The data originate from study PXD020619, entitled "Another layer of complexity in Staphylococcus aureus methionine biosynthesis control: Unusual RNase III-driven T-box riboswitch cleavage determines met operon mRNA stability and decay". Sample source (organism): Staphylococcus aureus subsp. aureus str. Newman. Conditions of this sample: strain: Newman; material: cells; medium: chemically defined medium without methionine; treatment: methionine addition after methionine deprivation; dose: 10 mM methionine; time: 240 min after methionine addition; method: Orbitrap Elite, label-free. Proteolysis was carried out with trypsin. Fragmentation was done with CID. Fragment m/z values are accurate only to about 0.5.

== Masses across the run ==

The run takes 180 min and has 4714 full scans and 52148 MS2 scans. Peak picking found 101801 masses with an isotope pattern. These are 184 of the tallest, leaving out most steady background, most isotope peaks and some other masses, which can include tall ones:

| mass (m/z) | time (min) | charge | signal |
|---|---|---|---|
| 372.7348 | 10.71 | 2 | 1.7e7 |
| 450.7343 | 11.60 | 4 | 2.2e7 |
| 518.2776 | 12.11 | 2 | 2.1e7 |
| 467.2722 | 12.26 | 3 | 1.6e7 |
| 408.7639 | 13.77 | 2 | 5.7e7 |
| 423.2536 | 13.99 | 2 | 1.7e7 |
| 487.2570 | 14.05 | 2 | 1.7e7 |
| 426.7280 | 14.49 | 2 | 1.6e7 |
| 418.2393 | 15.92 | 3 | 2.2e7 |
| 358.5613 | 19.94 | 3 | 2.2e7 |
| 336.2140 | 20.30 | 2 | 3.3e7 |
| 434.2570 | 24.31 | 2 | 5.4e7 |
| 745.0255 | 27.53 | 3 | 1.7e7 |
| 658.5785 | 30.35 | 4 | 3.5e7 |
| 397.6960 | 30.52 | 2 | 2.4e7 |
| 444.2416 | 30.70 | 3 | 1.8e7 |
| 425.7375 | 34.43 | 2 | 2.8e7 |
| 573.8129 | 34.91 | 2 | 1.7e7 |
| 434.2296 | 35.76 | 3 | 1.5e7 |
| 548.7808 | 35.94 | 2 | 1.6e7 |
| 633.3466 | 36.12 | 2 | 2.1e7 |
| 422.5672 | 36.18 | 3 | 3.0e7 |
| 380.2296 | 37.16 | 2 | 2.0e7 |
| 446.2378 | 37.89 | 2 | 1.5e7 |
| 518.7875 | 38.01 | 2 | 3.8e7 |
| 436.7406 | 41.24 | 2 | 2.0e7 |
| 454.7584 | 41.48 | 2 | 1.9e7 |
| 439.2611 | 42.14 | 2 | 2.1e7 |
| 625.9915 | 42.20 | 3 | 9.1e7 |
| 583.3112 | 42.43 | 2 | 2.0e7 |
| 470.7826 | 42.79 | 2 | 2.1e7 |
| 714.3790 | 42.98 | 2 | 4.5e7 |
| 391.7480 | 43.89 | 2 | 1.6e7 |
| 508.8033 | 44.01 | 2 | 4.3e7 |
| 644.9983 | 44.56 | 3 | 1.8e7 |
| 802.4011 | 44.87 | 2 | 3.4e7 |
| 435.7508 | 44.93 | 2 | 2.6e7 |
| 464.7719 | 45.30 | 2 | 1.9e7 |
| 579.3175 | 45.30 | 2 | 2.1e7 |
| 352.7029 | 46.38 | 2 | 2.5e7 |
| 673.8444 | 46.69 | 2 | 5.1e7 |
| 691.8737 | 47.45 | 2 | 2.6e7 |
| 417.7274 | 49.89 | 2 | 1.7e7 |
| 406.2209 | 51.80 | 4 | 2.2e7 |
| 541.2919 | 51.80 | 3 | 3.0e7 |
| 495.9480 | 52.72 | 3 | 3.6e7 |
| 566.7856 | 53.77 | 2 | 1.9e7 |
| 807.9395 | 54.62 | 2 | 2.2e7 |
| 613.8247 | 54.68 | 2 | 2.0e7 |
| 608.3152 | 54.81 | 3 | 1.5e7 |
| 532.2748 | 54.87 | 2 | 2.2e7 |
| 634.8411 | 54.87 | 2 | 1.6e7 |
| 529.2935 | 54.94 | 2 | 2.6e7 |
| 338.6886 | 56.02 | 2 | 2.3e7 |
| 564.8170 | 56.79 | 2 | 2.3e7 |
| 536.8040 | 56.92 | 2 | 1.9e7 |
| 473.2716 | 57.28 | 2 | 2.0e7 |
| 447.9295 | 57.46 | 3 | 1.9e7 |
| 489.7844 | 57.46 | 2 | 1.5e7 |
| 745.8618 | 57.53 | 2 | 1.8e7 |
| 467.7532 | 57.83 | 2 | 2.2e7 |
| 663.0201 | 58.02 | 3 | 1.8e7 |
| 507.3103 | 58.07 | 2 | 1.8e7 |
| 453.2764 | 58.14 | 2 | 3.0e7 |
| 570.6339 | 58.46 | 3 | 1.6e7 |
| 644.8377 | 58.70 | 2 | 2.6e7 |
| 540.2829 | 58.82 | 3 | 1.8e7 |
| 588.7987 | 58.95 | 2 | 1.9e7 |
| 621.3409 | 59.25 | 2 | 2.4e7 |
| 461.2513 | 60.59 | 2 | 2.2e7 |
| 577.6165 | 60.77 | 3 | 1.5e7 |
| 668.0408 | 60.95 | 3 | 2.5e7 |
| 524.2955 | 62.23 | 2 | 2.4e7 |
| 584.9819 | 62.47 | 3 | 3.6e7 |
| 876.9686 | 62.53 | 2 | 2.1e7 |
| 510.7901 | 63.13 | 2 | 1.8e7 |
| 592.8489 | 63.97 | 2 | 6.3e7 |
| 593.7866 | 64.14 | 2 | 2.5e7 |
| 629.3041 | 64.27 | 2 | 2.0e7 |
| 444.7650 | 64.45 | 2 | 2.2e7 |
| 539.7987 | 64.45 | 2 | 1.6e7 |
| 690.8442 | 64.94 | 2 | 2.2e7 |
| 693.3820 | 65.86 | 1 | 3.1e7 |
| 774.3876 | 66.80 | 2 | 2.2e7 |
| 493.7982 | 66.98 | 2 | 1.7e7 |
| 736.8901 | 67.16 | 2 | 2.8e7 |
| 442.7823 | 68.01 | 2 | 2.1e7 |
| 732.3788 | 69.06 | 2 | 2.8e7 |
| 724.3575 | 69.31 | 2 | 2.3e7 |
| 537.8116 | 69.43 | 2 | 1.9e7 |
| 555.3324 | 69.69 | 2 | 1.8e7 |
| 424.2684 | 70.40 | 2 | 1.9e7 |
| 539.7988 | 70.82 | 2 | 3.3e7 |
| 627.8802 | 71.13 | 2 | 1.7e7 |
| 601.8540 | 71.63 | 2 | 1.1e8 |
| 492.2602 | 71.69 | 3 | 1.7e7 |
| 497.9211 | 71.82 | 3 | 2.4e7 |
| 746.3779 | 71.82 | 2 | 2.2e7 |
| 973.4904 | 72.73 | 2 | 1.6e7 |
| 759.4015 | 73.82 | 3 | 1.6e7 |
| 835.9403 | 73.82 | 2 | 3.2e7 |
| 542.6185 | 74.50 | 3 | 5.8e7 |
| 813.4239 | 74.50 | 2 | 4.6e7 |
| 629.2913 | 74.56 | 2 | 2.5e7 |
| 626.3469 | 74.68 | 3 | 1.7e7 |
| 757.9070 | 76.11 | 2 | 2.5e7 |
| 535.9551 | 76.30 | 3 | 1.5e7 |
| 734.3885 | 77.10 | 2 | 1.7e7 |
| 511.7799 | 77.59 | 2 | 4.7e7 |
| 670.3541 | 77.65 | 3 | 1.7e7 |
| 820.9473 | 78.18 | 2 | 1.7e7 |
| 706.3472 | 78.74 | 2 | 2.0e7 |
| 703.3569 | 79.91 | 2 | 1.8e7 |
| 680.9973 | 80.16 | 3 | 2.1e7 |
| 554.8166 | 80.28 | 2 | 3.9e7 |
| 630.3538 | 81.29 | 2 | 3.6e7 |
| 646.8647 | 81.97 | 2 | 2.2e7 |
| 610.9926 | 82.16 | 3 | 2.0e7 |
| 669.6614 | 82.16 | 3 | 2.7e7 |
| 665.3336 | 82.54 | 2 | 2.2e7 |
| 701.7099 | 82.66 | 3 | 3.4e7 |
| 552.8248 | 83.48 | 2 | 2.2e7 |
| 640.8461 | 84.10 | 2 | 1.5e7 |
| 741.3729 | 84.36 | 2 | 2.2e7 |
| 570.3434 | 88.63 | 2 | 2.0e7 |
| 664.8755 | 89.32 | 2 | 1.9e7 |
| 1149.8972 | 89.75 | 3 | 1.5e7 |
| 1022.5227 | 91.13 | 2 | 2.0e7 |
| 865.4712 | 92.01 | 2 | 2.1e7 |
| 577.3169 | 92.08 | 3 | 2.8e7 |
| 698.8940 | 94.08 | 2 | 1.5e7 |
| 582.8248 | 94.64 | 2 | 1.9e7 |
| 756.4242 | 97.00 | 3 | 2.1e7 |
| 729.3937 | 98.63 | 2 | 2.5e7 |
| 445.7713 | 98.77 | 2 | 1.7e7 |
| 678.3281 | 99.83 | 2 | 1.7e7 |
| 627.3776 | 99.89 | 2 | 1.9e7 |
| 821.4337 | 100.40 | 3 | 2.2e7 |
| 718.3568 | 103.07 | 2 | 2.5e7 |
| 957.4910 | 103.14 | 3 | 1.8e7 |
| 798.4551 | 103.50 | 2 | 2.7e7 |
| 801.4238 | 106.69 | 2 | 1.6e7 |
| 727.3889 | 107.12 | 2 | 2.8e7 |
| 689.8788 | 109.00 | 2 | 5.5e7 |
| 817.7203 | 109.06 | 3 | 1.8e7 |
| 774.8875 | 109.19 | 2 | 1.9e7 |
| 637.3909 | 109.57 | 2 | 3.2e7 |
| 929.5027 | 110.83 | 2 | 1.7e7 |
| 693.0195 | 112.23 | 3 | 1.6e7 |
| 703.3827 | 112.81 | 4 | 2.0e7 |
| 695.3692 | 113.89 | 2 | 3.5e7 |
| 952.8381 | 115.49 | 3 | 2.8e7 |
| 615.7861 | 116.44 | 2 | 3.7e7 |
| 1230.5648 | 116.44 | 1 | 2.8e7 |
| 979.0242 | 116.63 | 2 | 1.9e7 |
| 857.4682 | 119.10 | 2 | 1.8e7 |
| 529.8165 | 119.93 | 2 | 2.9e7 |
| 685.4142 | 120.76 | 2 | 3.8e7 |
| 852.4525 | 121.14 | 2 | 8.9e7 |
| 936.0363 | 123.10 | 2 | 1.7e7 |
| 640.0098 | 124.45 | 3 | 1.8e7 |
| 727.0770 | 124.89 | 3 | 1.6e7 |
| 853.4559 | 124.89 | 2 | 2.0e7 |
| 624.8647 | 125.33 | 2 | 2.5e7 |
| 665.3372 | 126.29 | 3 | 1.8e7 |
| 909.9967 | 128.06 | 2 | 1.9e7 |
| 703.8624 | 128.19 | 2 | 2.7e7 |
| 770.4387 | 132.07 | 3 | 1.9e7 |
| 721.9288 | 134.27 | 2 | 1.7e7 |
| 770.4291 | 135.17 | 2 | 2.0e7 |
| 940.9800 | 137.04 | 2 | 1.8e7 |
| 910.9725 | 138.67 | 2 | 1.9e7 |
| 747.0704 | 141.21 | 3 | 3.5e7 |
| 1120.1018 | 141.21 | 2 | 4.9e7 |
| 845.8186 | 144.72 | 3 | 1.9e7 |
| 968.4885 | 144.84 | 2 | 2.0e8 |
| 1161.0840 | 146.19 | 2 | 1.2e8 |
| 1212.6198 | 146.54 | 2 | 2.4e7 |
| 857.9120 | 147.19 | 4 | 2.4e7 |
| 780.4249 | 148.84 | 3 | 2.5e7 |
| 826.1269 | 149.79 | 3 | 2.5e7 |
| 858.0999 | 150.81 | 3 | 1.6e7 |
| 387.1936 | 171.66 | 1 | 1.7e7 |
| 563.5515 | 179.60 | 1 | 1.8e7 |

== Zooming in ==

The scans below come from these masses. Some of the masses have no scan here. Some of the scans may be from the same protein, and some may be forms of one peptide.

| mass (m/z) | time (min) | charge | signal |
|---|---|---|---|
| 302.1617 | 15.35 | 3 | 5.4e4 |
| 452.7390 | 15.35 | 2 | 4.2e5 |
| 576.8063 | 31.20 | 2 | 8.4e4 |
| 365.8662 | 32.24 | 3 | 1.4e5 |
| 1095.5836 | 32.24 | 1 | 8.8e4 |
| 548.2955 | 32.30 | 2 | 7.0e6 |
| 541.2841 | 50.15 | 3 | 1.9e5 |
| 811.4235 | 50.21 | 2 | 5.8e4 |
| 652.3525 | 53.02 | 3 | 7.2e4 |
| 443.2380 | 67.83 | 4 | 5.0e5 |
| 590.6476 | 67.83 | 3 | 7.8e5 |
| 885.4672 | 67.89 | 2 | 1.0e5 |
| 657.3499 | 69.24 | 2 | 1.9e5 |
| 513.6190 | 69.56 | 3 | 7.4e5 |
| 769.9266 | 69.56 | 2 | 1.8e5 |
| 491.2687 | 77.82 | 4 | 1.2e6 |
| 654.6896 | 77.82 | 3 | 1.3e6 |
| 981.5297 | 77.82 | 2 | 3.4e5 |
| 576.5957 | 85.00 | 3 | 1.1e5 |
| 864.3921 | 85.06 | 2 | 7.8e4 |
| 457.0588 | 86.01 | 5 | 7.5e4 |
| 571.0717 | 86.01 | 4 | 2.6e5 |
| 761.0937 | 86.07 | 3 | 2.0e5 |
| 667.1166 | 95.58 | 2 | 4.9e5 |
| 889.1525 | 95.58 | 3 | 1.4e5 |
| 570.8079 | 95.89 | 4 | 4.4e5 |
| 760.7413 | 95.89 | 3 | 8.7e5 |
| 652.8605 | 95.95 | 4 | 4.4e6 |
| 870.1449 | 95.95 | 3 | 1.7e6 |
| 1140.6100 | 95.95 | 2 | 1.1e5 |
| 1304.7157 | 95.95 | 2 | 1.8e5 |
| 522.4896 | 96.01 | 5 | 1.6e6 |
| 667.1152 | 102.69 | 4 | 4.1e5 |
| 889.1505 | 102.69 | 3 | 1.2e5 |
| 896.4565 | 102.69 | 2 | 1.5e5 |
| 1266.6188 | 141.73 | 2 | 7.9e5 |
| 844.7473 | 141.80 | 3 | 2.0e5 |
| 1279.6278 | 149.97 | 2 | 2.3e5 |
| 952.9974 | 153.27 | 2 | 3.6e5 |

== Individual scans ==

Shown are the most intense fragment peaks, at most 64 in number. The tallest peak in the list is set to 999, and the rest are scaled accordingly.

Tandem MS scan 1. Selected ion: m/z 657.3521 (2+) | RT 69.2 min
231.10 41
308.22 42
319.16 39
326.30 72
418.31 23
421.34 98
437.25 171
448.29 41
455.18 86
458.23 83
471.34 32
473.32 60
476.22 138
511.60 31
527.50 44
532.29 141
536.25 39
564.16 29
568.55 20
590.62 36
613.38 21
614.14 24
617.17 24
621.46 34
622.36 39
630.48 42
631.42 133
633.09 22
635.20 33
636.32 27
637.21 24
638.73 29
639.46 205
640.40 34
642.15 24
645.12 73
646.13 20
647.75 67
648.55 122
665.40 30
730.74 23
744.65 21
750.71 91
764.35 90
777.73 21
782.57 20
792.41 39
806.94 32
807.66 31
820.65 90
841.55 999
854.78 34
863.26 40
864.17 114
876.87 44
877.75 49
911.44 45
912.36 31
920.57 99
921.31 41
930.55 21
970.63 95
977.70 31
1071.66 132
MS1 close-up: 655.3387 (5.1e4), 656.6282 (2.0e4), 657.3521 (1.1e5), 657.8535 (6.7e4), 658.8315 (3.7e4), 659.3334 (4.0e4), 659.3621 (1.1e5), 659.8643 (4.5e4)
What each peak is: y3 at 319.16, b3-H2O at 326.30, y4 at 418.31, y8++ at 421.34, b4-H2O at 455.18, b4 at 473.32, y5 at 532.29, y6-H2O at 613.38, y6 at 631.42, precursor-H2O++ at 648.55, b6-H2O at 665.40, y7 at 744.65, b7 at 782.57, y8 at 841.55, y9 at 970.63, b9-H2O at 977.70, y10 at 1071.66
Rank 1: ELTEPIVNVGDK
How sure: 0.99
From: Similar to acetyl-CoA carboxylase (Biotin carboxyl carrier subunit) (SAV1607, A0A0H3JRW2)

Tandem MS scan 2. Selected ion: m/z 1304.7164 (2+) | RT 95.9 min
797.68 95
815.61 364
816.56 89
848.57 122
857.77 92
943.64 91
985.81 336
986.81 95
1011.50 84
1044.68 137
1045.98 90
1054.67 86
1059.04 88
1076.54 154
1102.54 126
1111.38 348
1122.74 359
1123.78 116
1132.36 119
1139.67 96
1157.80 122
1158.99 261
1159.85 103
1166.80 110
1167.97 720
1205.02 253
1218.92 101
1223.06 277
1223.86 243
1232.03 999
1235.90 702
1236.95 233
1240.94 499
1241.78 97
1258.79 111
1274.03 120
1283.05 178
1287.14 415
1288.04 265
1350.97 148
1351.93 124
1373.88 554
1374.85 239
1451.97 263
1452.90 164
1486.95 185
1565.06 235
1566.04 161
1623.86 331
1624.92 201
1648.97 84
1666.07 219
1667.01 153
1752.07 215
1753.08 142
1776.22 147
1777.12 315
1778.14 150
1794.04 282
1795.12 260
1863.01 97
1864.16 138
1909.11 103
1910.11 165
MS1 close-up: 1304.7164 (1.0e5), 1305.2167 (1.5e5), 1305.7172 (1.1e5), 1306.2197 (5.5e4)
What each peak is: b7-H2O at 797.68, b7 at 815.61, b7 M+1 at 816.56, y7 at 857.77, b8 at 943.64, y8 at 985.81, y8 M+1 at 986.81, b9 at 1044.68, y18++ at 1076.54, b19++ at 1111.38, y9 at 1122.74, y9 M+1 at 1123.78, b10-H2O at 1139.67, b10 at 1157.80, b20++ at 1167.97, y20++ at 1205.02, y10-NH3 at 1218.92, b21++ at 1232.03, y10 at 1235.90, y10 M+1 at 1236.95, b11 at 1258.79, y11 at 1350.97, y11 M+1 at 1351.93, b12 at 1373.88, b12 M+1 at 1374.85, y12 at 1451.97, y12 M+1 at 1452.90, b13 at 1486.95, y13 at 1565.06, y13 M+1 at 1566.04, b14 at 1623.86, b14 M+1 at 1624.92, y14-NH3 at 1648.97, y14 at 1666.07, y14 M+1 at 1667.01, b15 at 1752.07, b15 M+1 at 1753.08, y15-H2O at 1776.22, y15 at 1794.04, y15 M+1 at 1795.12, b16-H2O at 1863.01, b16-NH3 at 1864.16, y16 at 1909.11
Rank 1: ISKEELDQTLTDLHKENLLLQK
How sure: 0.99
From: 5-methyltetrahydropteroyltriglutamate--homocysteine methyltransferase (metE, A6QE38)

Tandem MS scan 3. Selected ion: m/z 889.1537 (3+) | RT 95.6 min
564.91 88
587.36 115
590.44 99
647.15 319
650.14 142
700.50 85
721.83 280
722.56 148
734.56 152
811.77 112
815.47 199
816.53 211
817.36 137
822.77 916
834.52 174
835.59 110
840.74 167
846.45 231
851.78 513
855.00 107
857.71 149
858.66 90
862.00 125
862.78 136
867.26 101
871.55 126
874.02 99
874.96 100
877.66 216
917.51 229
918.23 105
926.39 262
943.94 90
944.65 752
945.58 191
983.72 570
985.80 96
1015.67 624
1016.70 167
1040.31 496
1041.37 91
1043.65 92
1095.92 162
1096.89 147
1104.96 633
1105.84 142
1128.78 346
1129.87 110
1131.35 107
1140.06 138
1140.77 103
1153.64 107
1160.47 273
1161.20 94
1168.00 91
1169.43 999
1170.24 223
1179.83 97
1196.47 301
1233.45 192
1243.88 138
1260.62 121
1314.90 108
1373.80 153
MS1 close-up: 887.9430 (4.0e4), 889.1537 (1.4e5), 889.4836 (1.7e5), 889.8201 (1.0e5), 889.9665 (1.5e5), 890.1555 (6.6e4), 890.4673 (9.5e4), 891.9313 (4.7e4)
Relative to scan 2, the neutral mass is about 57.02 Da heavier. The peaks in common include scan 2's b7, b12 and y8. Shifted by that mass, divided by the ion's charge: that scan's b20++ to 1196.47, y9 to 1179.83, y18++ to 1104.96, y20++ to 1233.45.
What each peak is: b5 at 587.36, y10++ or b16+++ at 647.15, b6 at 700.50, y13++ at 811.77, b7 at 815.47, y20+++ at 822.77, y21+++ at 851.78, y14++ at 862.00, y15++ or b8-NH3 at 926.39, y16++ at 983.72, y8 at 985.80, y17++ at 1040.31, y18++ at 1104.96, y19++ at 1169.43, y9 at 1179.83, b20++ at 1196.47, y20++ at 1233.45, b12 at 1373.80
Rank 1: ISKEELDQTLTDLH(+57.02)KENLLLQK
How sure: 0.80
Also possible: ISKEELDQTLTDLHK(+57.02)ENLLLQK, probability 0.10
From: 5-methyltetrahydropteroyltriglutamate--homocysteine methyltransferase (metE, A6QE38)

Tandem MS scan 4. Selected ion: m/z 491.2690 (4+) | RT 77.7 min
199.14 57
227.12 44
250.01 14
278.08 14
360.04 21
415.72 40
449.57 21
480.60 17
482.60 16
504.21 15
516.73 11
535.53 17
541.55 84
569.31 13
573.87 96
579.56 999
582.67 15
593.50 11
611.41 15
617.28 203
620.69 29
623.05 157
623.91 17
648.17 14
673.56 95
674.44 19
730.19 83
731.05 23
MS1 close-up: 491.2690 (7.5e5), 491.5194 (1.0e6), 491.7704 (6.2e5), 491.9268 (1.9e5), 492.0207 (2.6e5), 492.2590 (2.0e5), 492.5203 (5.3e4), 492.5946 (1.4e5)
What each peak is: a2 at 199.14, b2 at 227.12, y11+++ at 415.72, y12+++ at 449.57, y14+++ at 541.55, b10++ or y15+++ at 579.56, b5 at 617.28, y11++ at 623.05, y12++ at 673.56, y13++ at 730.19
Rank 1: LLNYITPDKVHVMYAGK
How sure: 0.99
From: FeS assembly ATPase SufC (sufC, A0A0H3K7Q2)

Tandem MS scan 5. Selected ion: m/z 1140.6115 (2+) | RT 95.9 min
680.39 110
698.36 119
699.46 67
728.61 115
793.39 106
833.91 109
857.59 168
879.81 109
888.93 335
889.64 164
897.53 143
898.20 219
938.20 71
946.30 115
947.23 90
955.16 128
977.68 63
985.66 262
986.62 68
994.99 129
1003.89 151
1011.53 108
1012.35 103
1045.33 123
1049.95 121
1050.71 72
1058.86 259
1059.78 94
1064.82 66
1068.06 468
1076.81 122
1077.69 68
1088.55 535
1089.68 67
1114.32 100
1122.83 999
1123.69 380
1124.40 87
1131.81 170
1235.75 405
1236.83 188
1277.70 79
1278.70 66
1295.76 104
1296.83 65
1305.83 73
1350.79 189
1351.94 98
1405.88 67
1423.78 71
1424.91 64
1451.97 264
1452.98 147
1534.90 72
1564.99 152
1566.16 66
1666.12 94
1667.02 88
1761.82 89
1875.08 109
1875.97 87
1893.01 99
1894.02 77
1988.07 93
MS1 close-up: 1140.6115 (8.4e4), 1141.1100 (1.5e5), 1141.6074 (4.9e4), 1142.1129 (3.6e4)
Relative to scan 2, this peptide measures about 328.21 Da lighter. Shared peaks include that scan's y7, y8, y9, y10, y11, y12, y13 and y14. Moved by the same mass: that scan's b12 to 1045.33 (b9 here), b14 to 1295.76 (b11 here), b15 to 1423.78 (b12 here).
What each peak is: b6-H2O at 698.36, y6 at 728.61, y14++ or b14++ at 833.91, y7 at 857.59, y15++ at 897.53, y16++ at 955.16, y8 at 985.66, y8 M+1 at 986.62, y17++ at 1011.53, b9 at 1045.33, y9 at 1122.83, y9 M+1 at 1123.69, precursor-H2O++ at 1131.81, y10 at 1235.75, y10 M+1 at 1236.83, b11-H2O at 1277.70, b11 at 1295.76, b11 M+1 at 1296.83, y11 at 1350.79, y11 M+1 at 1351.94, b12-H2O at 1405.88, b12 at 1423.78, b12 M+1 at 1424.91, y12 at 1451.97, y12 M+1 at 1452.98, b13-H2O at 1534.90, y13 at 1564.99, y13 M+1 at 1566.16, y14 at 1666.12, y14 M+1 at 1667.02, b15-H2O at 1761.82, b16-H2O at 1875.08, b16 at 1893.01, b16 M+1 at 1894.02, b17-H2O at 1988.07
Rank 1: EELDQTLTDLHKENLLLQK
How sure: 0.99
From: 5-methyltetrahydropteroyltriglutamate--homocysteine methyltransferase (metE, A6QE38)

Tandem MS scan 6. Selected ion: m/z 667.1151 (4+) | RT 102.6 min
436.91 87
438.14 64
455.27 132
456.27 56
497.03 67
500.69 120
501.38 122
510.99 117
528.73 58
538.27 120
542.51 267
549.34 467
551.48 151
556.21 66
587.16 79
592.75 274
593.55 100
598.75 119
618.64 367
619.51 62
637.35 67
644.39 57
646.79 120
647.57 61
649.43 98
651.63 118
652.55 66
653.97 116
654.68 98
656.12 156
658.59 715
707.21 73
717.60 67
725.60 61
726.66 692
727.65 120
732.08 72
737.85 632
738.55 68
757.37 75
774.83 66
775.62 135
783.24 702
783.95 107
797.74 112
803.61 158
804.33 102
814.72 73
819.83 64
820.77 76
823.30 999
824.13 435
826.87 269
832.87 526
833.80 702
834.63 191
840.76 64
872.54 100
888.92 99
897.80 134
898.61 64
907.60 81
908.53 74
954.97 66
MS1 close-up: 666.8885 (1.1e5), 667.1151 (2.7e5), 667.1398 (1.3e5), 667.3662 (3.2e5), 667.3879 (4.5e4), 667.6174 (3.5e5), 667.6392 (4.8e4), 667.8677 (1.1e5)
What each peak is: b7++ at 436.91, y4 at 501.38, b9++ at 551.48, y10++ at 618.64, b5 at 644.39, b11++ at 658.59, y12++ at 726.66, b6 at 757.37, y13++ at 783.24, y20+++ at 803.61, y14++ at 833.80, b7 at 872.54, y15++ at 897.80, y16++ at 954.97
Rank 1: (+57.02)-ISKEELDQTLTDLHKENLLLQK
How sure: 0.30
Also possible: ISK(+57.02)EELDQTLTDLHKENLLLQK, probability 0.20; ISKE(+57.02)ELDQTLTDLHKENLLLQK, probability 0.10; ISKEE(+57.02)LDQTLTDLHKENLLLQK, probability 0.05
From: 5-methyltetrahydropteroyltriglutamate--homocysteine methyltransferase (metE, A6QE38), if the peptide is right

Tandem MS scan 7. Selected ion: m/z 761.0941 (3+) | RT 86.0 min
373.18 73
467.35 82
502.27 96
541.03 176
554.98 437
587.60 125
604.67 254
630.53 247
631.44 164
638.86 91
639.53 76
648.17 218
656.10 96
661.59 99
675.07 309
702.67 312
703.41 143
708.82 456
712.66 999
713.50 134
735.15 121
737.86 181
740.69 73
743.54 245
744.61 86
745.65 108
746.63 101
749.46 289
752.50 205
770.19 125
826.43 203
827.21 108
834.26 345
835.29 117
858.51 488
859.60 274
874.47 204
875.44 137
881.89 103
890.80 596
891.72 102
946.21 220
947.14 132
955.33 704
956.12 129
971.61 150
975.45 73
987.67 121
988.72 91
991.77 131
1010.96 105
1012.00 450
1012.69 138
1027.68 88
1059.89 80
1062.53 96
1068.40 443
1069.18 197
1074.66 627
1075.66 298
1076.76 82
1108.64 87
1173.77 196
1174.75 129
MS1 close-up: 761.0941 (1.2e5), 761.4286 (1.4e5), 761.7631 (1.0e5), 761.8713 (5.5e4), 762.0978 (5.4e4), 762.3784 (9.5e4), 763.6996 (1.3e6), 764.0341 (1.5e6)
What each peak is: b4 at 373.18, b5 at 502.27, b10++ at 554.98, y10++ at 587.60, b11++ at 604.67, y5 at 630.53, b12++ at 648.17, y11++ at 656.10, y17+++ or b18+++ at 675.07, y18+++ at 708.82, y12++ at 712.66, b7 at 743.54, b7 M+1 at 744.61, y6 at 745.65, y13++ at 770.19, b15++ at 826.43, y14++ at 834.26, b8 at 858.51, b8 M+1 at 859.60, y7 at 874.47, y7 M+1 at 875.44, y15++ or b16++ at 890.80, b17-H2O++ or y16-H2O++ at 946.21, y16++ or b17++ at 955.33, b9 at 971.61, y8 at 987.67, y8 M+1 at 988.72, y17++ or b18++ at 1012.00, b19++ at 1068.40, y9 at 1074.66, y9 M+1 at 1075.66, b10 at 1108.64, y10 at 1173.77, y10 M+1 at 1174.75
Rank 1: ASTLEIKDLHVSIEDKEILK
How sure: 0.99
From: FeS assembly ATPase SufC (sufC, A0A0H3K7Q2)

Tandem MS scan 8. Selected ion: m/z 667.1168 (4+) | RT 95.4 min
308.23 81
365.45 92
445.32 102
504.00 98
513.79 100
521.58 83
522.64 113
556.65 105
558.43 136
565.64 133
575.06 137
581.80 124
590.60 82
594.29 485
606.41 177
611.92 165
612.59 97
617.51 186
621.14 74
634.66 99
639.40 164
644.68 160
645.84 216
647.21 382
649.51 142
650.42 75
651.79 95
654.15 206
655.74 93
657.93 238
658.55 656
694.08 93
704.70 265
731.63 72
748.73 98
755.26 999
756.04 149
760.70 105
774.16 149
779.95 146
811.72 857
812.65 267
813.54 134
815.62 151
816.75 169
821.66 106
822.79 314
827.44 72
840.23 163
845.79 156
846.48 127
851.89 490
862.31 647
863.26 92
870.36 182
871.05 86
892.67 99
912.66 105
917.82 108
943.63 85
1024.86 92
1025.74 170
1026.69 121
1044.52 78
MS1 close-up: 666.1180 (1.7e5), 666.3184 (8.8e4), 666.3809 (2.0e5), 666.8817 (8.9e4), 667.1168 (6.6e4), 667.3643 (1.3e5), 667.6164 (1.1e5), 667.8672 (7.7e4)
What each peak is: none made
Rank 1: unknown

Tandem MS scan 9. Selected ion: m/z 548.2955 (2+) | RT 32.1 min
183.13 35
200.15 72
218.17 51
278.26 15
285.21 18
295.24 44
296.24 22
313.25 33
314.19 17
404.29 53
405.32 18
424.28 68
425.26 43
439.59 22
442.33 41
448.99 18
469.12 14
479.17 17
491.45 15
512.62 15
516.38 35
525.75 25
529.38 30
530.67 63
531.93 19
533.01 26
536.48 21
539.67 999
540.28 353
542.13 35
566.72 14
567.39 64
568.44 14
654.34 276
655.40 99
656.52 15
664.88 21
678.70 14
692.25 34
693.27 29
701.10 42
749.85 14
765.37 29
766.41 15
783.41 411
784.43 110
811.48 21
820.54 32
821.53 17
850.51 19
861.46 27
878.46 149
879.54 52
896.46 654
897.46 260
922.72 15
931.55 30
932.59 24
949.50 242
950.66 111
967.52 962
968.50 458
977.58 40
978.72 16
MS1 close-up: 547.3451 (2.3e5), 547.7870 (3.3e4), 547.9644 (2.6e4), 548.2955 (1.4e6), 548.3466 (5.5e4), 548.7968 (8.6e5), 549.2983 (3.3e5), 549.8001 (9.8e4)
What each peak is: b2-NH3 at 183.13, y2 at 218.17, b3-H2O at 295.24, b3 at 313.25, y3 at 404.29, y3 M+1 at 405.32, b4-H2O at 424.28, b4 at 442.33, b5 at 529.38, precursor-H2O++ at 539.67, y4 at 567.39, y4 M+1 at 568.44, y5 at 654.34, y5 M+1 at 655.40, b6 at 692.25, y6-H2O at 765.37, y6 at 783.41, y6 M+1 at 784.43, b7-NH3 at 861.46, b7 at 878.46, y7 at 896.46, y7 M+1 at 897.46, b8-H2O at 931.55, b8 at 949.50, b8 M+1 at 950.66, y8 at 967.52, y8 M+1 at 968.50
Rank 1: KAIESYWAK
How sure: 0.99
From: 5-methyltetrahydropteroyltriglutamate--homocysteine methyltransferase (metE, A6QE38)

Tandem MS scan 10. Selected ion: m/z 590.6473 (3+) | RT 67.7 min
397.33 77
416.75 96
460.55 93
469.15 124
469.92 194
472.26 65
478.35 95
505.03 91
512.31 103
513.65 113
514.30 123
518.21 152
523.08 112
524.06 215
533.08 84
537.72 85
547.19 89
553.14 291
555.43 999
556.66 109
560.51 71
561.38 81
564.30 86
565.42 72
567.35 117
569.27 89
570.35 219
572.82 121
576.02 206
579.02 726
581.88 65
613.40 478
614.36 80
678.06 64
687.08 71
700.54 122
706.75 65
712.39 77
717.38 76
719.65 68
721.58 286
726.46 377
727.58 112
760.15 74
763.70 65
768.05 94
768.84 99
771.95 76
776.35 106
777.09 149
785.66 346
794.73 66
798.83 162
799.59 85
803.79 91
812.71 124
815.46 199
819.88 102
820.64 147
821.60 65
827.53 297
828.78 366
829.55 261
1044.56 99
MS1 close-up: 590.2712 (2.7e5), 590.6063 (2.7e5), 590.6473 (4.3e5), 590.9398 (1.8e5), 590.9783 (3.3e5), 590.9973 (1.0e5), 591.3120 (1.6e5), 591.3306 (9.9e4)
Relative to scan 2, this peptide measures about 838.50 Da lighter. The peaks in common include scan 2's b7 and b9. Moved by the same mass, divided by the ion's charge: that scan's b21++ to 812.71 (b14++ here), y10 to 397.33 (y3 here), y11 to 512.31 (y4 here), y12 to 613.40 (y5 here), y13 to 726.46 (y6 here).
What each peak is: y3 at 397.33, b8++ at 472.26, y8++ at 478.35, y4 at 512.31, b9++ at 523.08, b5-NH3 or b10-H2O++ at 570.35, b10++ at 579.02, y5 at 613.40, y5 M+1 at 614.36, b6 at 700.54, y12-H2O++ at 712.39, y12++ at 721.58, y6 at 726.46, y6 M+1 at 727.58, y13++ at 785.66, b14++ at 812.71, b7 at 815.46, y7 at 827.53, y14++ at 828.78, b9 at 1044.56
Rank 1: ISKEELDQTLTDLHK
How sure: 0.99
From: 5-methyltetrahydropteroyltriglutamate--homocysteine methyltransferase (metE, A6QE38)

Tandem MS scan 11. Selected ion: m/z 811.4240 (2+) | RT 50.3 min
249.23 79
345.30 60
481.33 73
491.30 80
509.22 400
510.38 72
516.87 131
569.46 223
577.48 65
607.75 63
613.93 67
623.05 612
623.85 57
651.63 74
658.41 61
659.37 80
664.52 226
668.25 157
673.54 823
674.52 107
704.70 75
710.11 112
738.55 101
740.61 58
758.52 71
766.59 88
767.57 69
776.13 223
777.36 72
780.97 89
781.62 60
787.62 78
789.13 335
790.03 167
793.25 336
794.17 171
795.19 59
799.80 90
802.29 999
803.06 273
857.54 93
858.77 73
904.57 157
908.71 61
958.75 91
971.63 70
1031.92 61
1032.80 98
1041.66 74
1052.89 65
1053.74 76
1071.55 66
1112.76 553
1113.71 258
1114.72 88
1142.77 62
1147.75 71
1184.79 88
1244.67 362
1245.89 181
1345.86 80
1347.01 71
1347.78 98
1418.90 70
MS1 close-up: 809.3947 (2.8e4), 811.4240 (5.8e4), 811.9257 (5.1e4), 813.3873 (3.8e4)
What each peak is: a2 at 249.23, y9++ at 516.87, y5 at 569.46, y11-H2O++ at 613.93, y11++ at 623.05, y12-H2O++ at 664.52, y6 at 668.25, y12++ at 673.54, b12++ at 710.11, b13++ at 738.55, precursor-H2O++ at 802.29, y8 at 904.57, y9 at 1032.80, b9 at 1053.74, y10 at 1147.75, b10 at 1184.79, y11 at 1244.67, y12 at 1345.86, y12 M+1 at 1347.01, b11 at 1347.78, b12 at 1418.90
Rank 1: YITPDKVHVMYAGK
How sure: 0.99
From: FeS assembly ATPase SufC (sufC, A0A0H3K7Q2)

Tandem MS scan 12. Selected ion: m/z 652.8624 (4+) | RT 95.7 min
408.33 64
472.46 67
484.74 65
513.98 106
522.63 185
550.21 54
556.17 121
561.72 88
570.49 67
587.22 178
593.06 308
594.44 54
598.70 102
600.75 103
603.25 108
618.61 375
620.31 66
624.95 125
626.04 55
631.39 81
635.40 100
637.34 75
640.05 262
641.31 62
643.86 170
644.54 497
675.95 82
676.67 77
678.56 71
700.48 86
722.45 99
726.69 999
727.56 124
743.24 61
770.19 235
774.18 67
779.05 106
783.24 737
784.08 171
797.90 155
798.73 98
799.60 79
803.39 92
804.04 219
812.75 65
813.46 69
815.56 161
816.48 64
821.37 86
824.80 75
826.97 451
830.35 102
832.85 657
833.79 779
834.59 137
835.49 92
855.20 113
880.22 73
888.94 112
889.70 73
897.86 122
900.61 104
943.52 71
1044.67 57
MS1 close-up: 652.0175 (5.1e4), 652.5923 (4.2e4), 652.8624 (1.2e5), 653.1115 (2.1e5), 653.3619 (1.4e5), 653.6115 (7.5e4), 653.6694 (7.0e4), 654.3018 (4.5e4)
Same neutral mass as scan 2, at another charge and at about the same time. Recurring here: scan 2's b7, b8 and b9.
What each peak is: b7++ at 408.33, b8++ at 472.46, y13+++ or b9++ at 522.63, y14+++ at 556.17, b5 at 587.22, y10++ at 618.61, y11++ at 675.95, b6 at 700.48, y12++ at 726.69, b20+++ at 779.05, y13++ at 783.24, b7 at 815.56, b7 M+1 at 816.48, y14++ at 833.79, y15++ at 897.86, b8 at 943.52, b9 at 1044.67
Rank 1: ISKEELDQTLTDLHKENLLLQK
How sure: 0.99
From: 5-methyltetrahydropteroyltriglutamate--homocysteine methyltransferase (metE, A6QE38)

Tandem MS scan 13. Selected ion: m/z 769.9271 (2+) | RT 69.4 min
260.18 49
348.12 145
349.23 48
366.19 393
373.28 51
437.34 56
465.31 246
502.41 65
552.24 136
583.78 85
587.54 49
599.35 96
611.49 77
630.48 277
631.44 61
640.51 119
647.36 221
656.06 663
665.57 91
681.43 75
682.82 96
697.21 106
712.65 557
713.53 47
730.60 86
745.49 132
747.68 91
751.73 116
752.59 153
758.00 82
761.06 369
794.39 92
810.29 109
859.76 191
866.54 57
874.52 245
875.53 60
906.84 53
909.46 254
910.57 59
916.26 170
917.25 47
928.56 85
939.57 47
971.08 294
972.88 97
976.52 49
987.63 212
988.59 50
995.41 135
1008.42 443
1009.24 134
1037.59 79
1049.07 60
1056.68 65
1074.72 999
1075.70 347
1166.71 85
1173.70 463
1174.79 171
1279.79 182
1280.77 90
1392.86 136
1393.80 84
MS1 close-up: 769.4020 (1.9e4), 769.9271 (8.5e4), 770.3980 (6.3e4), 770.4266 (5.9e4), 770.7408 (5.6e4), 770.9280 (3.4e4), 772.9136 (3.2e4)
Relative to scan 7, the neutral mass is about 742.42 Da lighter. Shared peaks include that scan's y6, y7, y8, y9, y10, y10++, y11++ and y12++. Moved by the same mass: scan 7's b10 to 366.19 (b3 here).
What each peak is: y2 at 260.18, b3-H2O at 348.12, b3 at 366.19, a4 at 437.34, b4 at 465.31, y4 at 502.41, b5 at 552.24, y10++ at 587.54, y5 at 630.48, y5 M+1 at 631.44, b11++ at 640.51, b6-H2O at 647.36, y11++ at 656.06, b6 at 665.57, y12++ at 712.65, y6 at 745.49, precursor-H2O++ at 761.06, b7 at 794.39, y7 at 874.52, y7 M+1 at 875.53, b8 at 909.46, b8 M+1 at 910.57, y8 at 987.63, y8 M+1 at 988.59, b9 at 1037.59, y9-H2O at 1056.68, y9 at 1074.72, y9 M+1 at 1075.70, b10 at 1166.71, y10 at 1173.70, y10 M+1 at 1174.79, b11 at 1279.79, b11 M+1 at 1280.77, b12 at 1392.86, b12 M+1 at 1393.80
Rank 1: DLHVSIEDKEILK
How sure: 0.99
From: FeS assembly ATPase SufC (sufC, A0A0H3K7Q2)

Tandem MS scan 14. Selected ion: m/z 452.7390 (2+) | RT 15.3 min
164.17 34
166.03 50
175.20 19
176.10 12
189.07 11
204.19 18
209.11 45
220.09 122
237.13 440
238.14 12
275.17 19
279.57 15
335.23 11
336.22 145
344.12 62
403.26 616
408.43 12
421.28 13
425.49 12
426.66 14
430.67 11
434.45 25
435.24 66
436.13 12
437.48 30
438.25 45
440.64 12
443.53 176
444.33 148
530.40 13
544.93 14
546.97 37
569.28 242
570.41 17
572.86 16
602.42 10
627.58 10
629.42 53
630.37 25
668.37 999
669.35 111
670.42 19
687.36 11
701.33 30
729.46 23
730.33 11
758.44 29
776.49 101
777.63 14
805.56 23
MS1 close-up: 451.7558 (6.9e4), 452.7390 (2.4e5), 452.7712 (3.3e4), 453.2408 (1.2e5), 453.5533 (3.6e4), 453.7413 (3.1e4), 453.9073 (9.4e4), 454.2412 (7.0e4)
Relative to scan 11, this peptide measures about 717.37 Da lighter. Shared peaks include scan 11's y5 and y6. Shifted by that mass: that scan's b9 to 336.22 (b3 here), b11 to 630.37 (b5 here), b12 to 701.33 (b6 here).
What each peak is: a2 at 209.11, y4++ or b2-NH3 at 220.09, b2 at 237.13, b3 at 336.22, y7++ at 403.26, y4 at 438.25, precursor-H2O++ at 443.53, y5 at 569.28, y5 M+1 at 570.41, b5 at 630.37, y6 at 668.37, y6 M+1 at 669.35, b6 at 701.33, b7 at 758.44, y7 at 805.56
Rank 1: VHVMYAGK
How sure: 0.99
From: FeS assembly ATPase SufC (sufC, A0A0H3K7Q2)

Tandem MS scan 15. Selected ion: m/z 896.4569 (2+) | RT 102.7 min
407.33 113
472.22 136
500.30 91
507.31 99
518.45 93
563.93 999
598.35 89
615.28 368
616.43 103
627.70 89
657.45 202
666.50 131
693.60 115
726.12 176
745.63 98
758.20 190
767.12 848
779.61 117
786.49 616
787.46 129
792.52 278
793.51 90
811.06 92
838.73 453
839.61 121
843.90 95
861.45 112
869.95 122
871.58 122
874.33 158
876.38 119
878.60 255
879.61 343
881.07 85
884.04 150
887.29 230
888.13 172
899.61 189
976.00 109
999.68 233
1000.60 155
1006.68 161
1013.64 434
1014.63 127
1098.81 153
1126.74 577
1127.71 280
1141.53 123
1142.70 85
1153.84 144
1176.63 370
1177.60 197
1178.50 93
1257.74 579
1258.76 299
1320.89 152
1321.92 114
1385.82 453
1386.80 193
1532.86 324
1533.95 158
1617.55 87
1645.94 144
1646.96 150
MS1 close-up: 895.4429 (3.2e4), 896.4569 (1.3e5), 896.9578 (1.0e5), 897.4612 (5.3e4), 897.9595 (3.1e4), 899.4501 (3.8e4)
What each peak is: y3 at 407.33, b3 at 472.22, y4-NH3 at 518.45, b9++ at 563.93, b5 at 657.45, y5 at 666.50, b11++ at 693.60, b12++ at 767.12, y6 at 779.61, b6 at 786.49, b6 M+1 at 787.46, a7 at 871.58, b7 at 899.61, y8 at 1006.68, b8 at 1013.64, b8 M+1 at 1014.63, b9 at 1126.74, b9 M+1 at 1127.71, b10 at 1257.74, b10 M+1 at 1258.76, y11 at 1320.89, y11 M+1 at 1321.92, b11 at 1385.82, b11 M+1 at 1386.80, b12 at 1532.86, b12 M+1 at 1533.95, b13 at 1645.94, b13 M+1 at 1646.96
Rank 1: (+57.02)-REEGQEINLMQFIK
How sure: 0.40
Also possible: REE(+57.02)GQEINLMQFIK, probability 0.15; RE(+57.02)EGQEINLMQFIK, probability 0.15
From: FeS assembly ATPase SufC (sufC, A0A0H3K7Q2), if the peptide is right

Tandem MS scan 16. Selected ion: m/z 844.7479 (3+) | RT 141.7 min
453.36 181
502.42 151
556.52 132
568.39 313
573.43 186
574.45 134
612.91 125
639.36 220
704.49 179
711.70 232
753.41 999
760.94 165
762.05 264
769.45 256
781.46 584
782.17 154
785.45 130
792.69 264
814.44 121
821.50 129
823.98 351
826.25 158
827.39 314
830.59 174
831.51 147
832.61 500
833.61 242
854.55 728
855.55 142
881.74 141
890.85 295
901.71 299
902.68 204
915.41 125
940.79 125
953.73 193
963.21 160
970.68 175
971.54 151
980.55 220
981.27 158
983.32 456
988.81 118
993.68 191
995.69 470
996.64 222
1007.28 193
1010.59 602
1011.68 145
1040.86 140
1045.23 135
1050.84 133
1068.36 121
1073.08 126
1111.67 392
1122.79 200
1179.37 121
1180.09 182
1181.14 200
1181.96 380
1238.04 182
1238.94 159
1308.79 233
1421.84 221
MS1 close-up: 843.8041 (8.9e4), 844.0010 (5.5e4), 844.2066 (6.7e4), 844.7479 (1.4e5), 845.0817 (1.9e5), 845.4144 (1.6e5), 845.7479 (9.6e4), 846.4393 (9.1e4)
What each peak is: y3 at 453.36, b5 at 502.42, y4 at 568.39, b6 at 573.43, y11++ at 612.91, y5 at 639.36, b7 at 704.49, b13++ at 711.70, y6 at 753.41, b14++ at 762.05, y14++ at 769.45, b15-H2O++ at 781.46, b8 at 832.61, b8 M+1 at 833.61, y7 at 854.55, y7 M+1 at 855.55, b17-H2O++ at 881.74, b17++ at 890.85, y8 at 953.73, y17++ at 980.55, b19++ at 983.32, b9 at 995.69, b9 M+1 at 996.64, y9 at 1010.59, y9 M+1 at 1011.68, b20++ at 1040.86, y10 at 1111.67, b12 at 1308.79, b13 at 1421.84
Rank 1: AGLFLAMQYPSEITGVTNADFMR
How sure: 0.99
From: FeS assembly ATPase SufC (sufC, A0A0H3K7Q2)

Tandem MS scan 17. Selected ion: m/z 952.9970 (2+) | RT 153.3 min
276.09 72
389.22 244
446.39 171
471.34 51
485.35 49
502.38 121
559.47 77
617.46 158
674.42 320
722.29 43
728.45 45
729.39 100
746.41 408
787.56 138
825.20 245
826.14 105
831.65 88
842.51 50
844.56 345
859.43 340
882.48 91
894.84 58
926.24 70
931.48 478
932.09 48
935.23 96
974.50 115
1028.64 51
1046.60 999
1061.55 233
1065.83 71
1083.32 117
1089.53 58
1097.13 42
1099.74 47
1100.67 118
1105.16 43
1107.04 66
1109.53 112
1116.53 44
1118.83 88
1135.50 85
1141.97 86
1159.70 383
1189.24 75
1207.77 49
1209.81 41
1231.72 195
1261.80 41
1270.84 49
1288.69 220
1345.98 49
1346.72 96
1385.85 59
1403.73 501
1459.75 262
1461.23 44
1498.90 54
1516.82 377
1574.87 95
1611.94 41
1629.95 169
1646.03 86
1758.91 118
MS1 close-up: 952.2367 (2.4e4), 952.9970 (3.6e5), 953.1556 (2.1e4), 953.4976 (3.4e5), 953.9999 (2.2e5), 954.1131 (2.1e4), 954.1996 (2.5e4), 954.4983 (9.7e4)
What each peak is: b2 at 276.09, b3 at 389.22, y4 at 446.39, b4-NH3 at 485.35, b4 at 502.38, y5 at 559.47, b5 at 617.46, y6 at 674.42, b6-H2O at 728.45, b6-NH3 at 729.39, b6 at 746.41, y7 at 787.56, a7 at 831.65, y8 at 844.56, b7 at 859.43, y9 at 931.48, b8 at 974.50, y10-H2O at 1028.64, y10 at 1046.60, b9 at 1061.55, b10-H2O at 1100.67, y11 at 1159.70, b11 at 1231.72, y12-H2O at 1270.84, y12 at 1288.69, b12 at 1346.72, y13-H2O at 1385.85, y13 at 1403.73, b13 at 1459.75, y14-H2O at 1498.90, y14 at 1516.82, b14 at 1574.87, y15-H2O at 1611.94, y15 at 1629.95, b15 at 1646.03, b16 at 1758.91
Rank 1: (+57.02)-FAILDEIDSGLDIDALK
How sure: 0.70
From: FeS assembly ATPase SufC (sufC, A0A0H3K7Q2), if the peptide is right

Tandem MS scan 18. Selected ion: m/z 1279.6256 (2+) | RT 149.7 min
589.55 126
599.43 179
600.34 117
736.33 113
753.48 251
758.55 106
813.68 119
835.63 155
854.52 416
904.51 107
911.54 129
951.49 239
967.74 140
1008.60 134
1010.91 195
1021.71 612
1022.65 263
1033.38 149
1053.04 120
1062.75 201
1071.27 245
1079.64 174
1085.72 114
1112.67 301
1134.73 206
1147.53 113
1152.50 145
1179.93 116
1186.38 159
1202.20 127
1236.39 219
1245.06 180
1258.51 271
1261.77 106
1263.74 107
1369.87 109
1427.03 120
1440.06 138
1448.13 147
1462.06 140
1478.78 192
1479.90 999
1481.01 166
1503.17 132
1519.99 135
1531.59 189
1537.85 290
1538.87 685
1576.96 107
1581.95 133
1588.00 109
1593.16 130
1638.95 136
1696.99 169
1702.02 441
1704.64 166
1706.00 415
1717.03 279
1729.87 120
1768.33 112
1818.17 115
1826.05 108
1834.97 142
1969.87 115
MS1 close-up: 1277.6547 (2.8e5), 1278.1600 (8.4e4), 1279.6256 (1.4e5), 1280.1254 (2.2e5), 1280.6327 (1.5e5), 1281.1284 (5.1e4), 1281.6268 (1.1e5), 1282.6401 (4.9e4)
What each peak is: b6 at 599.43, y6 at 753.48, y7 at 854.52, b9 at 1021.71, b9 M+1 at 1022.65, y14 at 1537.85, b15-H2O at 1588.00
Rank 1: (+26.02)-AGLFLAMQYPSEITGVTNADFMR
How sure: 0.40
From: FeS assembly ATPase SufC (sufC, A0A0H3K7Q2), if the peptide is right

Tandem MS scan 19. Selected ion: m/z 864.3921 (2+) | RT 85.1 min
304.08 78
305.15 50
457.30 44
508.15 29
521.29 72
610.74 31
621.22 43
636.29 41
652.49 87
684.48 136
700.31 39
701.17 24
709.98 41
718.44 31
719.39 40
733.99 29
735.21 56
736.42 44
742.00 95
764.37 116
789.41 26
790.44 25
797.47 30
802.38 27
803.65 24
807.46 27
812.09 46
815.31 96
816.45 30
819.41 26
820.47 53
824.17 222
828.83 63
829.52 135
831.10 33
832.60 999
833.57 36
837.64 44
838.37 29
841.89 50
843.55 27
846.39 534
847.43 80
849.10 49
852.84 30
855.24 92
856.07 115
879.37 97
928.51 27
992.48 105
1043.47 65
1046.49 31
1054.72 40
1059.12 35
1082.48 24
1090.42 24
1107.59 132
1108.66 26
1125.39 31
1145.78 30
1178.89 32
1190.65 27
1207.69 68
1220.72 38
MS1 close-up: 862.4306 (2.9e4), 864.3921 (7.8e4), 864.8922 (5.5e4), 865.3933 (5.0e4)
What each peak is: b4 at 508.15, y4 at 521.29, b5 at 621.22, y5 at 636.29, y11++ at 684.48, b6-NH3 at 719.39, y12++ at 742.00, y6 at 764.37, y13++ at 807.46, precursor-H2O++ at 855.24, y7 at 879.37, y8 at 992.48, y9 at 1107.59, y9 M+1 at 1108.66, y10 at 1220.72
Rank 1: NMDFLDIDKDM(+15.99)AQR
How sure: 0.99
From: FeS assembly ATPase SufC (sufC, A0A0H3K7Q2)

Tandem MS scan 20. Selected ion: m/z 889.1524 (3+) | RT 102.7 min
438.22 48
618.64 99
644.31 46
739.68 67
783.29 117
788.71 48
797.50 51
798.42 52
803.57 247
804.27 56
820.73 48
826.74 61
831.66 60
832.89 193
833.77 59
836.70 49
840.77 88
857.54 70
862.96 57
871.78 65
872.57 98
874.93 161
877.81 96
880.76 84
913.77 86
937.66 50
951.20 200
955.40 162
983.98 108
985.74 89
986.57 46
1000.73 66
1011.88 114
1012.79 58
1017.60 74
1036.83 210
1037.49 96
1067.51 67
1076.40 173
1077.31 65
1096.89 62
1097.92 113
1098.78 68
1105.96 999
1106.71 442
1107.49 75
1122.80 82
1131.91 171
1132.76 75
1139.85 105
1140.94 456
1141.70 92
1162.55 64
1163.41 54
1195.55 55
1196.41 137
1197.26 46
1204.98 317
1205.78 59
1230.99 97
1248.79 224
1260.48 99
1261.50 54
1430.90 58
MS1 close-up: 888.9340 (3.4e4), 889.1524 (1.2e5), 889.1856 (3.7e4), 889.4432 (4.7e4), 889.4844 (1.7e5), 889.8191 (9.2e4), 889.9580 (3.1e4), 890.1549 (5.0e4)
Compared with scan 12, the neutral mass is about 57.01 Da heavier. Shared peaks include that scan's y10++ and y13++. Moved by the same mass: scan 12's b5 to 644.31, b7 to 872.57.
What each peak is: y10++ at 618.64, b5 at 644.31, y13++ at 783.29, y20+++ at 803.57, b21+++ or b14++ at 840.77, y7 at 857.54, b7 at 872.57, y16++ at 955.40, y8 at 985.74, y8 M+1 at 986.57, y17++ at 1011.88, b17-H2O++ at 1017.60, y18++ at 1076.40, y9 at 1122.80, b19++ at 1139.85, y19++ at 1140.94, y20++ at 1204.98, b21++ at 1260.48, b12 at 1430.90
Rank 1: (+57.02)-ISKEELDQTLTDLHKENLLLQK
How sure: 0.50
Also possible: ISK(+57.02)EELDQTLTDLHKENLLLQK, probability 0.10
From: 5-methyltetrahydropteroyltriglutamate--homocysteine methyltransferase (metE, A6QE38), if the peptide is right

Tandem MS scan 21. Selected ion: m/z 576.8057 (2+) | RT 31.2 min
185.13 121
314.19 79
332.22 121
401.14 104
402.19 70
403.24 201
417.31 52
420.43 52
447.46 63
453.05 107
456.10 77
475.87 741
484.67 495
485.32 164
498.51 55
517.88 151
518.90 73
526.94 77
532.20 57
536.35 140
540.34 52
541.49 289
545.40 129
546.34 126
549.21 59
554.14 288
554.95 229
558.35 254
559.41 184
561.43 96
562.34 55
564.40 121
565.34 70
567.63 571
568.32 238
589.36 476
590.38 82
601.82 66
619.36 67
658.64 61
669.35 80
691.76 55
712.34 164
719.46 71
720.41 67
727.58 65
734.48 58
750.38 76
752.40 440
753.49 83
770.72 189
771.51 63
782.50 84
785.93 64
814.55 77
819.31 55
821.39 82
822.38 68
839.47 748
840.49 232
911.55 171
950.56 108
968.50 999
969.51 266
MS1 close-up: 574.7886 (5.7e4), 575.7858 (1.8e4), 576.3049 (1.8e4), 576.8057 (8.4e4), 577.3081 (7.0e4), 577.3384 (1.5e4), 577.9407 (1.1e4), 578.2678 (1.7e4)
What each peak is: b2 at 185.13, y2 at 332.22, b4 at 401.14, y3 at 403.24, y7-H2O++ at 475.87, y7++ at 484.67, y8++ at 541.49, b5 at 564.40, precursor-H2O++ at 567.63, y4 at 589.36, y4 M+1 at 590.38, y5-H2O at 734.48, b6 at 750.38, y5 at 752.40, y5 M+1 at 753.49, b7 at 821.39, y6 at 839.47, y6 M+1 at 840.49, y7 at 968.50, y7 M+1 at 969.51
Rank 1: AIESYWAK(+57.02)K
How sure: 0.70
From: 5-methyltetrahydropteroyltriglutamate--homocysteine methyltransferase (metE, A6QE38), if the peptide is right

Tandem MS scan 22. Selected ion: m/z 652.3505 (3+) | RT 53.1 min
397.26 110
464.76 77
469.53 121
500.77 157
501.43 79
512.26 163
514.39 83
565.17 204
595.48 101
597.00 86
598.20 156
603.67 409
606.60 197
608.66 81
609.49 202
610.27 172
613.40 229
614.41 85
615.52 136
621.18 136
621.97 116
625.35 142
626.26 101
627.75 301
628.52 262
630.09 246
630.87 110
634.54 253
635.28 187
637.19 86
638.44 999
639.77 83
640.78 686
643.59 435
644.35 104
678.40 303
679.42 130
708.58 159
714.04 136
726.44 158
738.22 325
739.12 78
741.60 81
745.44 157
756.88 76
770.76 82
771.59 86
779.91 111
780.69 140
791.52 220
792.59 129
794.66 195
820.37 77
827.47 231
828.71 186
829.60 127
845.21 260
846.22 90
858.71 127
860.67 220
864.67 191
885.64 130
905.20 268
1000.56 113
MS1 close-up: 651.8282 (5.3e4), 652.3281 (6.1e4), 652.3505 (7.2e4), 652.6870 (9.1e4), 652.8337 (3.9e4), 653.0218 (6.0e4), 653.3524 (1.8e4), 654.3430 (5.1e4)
Against scan 10, this peptide measures about 185.11 Da heavier. Recurring here: that scan's y3, y4, y5, y6 and y7. Shifted by that mass, divided by the ion's charge: scan 10's b7 to 1000.56 (b8 here), b8++ to 565.17 (b9++ here), b9++ to 615.52 (b10++ here), b14++ to 905.20 (b15++ here).
What each peak is: y3 at 397.26, b8++ at 500.77, y4 at 512.26, b4 at 514.39, b9++ at 565.17, b15+++ at 603.67, y5 at 613.40, y5 M+1 at 614.41, b10++ at 615.52, b5 at 643.59, y6 at 726.44, b13++ at 779.91, y7 at 827.47, y15++ or b7 at 885.64, b15++ at 905.20, b8 at 1000.56
Rank 1: (+57.02)-KISKEELDQTLTDLHK
How sure: 0.50
Also possible: K(+57.02)ISKEELDQTLTDLHK, probability 0.15
From: 5-methyltetrahydropteroyltriglutamate--homocysteine methyltransferase (metE, A6QE38), if the peptide is right

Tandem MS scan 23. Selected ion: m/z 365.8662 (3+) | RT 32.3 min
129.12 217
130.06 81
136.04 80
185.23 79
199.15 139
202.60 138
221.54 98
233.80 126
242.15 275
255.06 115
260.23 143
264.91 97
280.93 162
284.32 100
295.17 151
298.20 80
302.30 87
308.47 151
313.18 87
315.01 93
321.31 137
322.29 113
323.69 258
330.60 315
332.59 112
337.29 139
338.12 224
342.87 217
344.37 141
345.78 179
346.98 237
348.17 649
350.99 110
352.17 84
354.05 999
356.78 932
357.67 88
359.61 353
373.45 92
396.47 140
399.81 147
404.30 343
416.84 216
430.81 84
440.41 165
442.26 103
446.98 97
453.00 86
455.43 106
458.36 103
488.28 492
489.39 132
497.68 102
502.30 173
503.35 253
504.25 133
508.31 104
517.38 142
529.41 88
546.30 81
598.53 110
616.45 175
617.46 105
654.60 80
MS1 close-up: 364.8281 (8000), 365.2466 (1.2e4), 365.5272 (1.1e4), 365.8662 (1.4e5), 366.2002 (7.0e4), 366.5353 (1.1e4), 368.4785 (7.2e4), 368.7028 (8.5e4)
Same neutral mass as scan 9, at another charge and at about the same time. The peaks in common include scan 9's b3, b4, b5 and y3.
What each peak is: imm Y at 136.04, y4++ at 284.32, b3 at 313.18, b6++ at 346.98, y3 at 404.30, b4 at 442.26, b5 at 529.41
Rank 1: KAIESYWAK
How sure: 0.90
From: 5-methyltetrahydropteroyltriglutamate--homocysteine methyltransferase (metE, A6QE38)

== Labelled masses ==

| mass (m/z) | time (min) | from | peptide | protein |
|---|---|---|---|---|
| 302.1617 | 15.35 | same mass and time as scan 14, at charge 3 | VHVMYAGK | sufC |
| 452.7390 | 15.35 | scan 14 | VHVMYAGK | sufC |
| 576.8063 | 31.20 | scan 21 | AIESYWAK(+57.02)K (uncertain) | metE, if the peptide is right |
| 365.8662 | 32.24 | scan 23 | KAIESYWAK | metE |
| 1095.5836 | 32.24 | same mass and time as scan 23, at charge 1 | KAIESYWAK | metE |
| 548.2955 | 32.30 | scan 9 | KAIESYWAK | metE |
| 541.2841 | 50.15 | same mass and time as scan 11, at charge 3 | YITPDKVHVMYAGK | sufC |
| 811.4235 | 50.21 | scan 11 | YITPDKVHVMYAGK | sufC |
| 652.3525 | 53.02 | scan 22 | (+57.02)-KISKEELDQTLTDLHK (uncertain) | metE, if the peptide is right |
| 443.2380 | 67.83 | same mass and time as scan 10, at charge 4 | ISKEELDQTLTDLHK | metE |
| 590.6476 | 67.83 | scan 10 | ISKEELDQTLTDLHK | metE |
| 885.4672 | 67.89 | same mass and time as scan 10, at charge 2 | ISKEELDQTLTDLHK | metE |
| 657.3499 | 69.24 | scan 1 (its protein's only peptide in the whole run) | ELTEPIVNVGDK | Similar to acetyl-CoA carboxylase (Biotin carboxyl carrier subunit) (A0A0H3JRW2) (rests on one peptide) |
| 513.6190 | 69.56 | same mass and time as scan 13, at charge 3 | DLHVSIEDKEILK | sufC |
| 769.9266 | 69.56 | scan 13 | DLHVSIEDKEILK | sufC |
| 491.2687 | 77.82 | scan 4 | LLNYITPDKVHVMYAGK | sufC |
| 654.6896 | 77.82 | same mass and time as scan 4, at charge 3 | LLNYITPDKVHVMYAGK | sufC |
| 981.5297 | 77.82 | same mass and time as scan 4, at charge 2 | LLNYITPDKVHVMYAGK | sufC |
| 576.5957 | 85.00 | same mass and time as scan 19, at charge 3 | NMDFLDIDKDM(+15.99)AQR | sufC |
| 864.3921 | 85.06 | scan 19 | NMDFLDIDKDM(+15.99)AQR | sufC |
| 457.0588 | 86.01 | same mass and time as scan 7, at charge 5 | ASTLEIKDLHVSIEDKEILK | sufC |
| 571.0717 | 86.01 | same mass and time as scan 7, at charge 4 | ASTLEIKDLHVSIEDKEILK | sufC |
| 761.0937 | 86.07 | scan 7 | ASTLEIKDLHVSIEDKEILK | sufC |
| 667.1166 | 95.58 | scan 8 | not assigned | - |
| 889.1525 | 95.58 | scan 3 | ISKEELDQTLTDLH(+57.02)KENLLLQK (site uncertain) | metE |
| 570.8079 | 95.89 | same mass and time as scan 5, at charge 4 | EELDQTLTDLHKENLLLQK | metE |
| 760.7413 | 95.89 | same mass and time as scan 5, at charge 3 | EELDQTLTDLHKENLLLQK | metE |
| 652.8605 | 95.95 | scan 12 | ISKEELDQTLTDLHKENLLLQK | metE |
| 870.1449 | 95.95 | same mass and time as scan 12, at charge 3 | ISKEELDQTLTDLHKENLLLQK | metE |
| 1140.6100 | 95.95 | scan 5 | EELDQTLTDLHKENLLLQK | metE |
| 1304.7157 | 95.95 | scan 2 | ISKEELDQTLTDLHKENLLLQK | metE |
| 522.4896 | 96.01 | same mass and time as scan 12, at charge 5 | ISKEELDQTLTDLHKENLLLQK | metE |
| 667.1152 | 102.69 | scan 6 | (+57.02)-ISKEELDQTLTDLHKENLLLQK (only a guess) | metE, if the peptide is right |
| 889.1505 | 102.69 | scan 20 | (+57.02)-ISKEELDQTLTDLHKENLLLQK (uncertain) | metE, if the peptide is right |
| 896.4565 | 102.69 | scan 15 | (+57.02)-REEGQEINLMQFIK (only a guess) | sufC, if the peptide is right |
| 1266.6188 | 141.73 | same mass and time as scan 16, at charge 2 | AGLFLAMQYPSEITGVTNADFMR | sufC |
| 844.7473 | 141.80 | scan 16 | AGLFLAMQYPSEITGVTNADFMR | sufC |
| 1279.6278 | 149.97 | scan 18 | (+26.02)-AGLFLAMQYPSEITGVTNADFMR (only a guess) | sufC, if the peptide is right |
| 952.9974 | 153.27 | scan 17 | (+57.02)-FAILDEIDSGLDIDALK (uncertain) | sufC, if the peptide is right |

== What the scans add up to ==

- Scans 2, 3, 5, 9, 10, 12 and 23: 4 peptides of 5-methyltetrahydropteroyltriglutamate--homocysteine methyltransferase (metE, A6QE38). These scans cover residues 22-30 and 32-53 of its 742 residues. Scans 6, 20, 21 and 22 may belong here too.
- Scans 4, 7, 11, 13, 14, 16 and 19: 7 peptides of FeS assembly ATPase SufC (sufC, A0A0H3K7Q2). These scans cover residues 2-21, 81-103, 128-141 and 208-224 of its 253 residues. Scans 15, 17 and 18 may belong here too.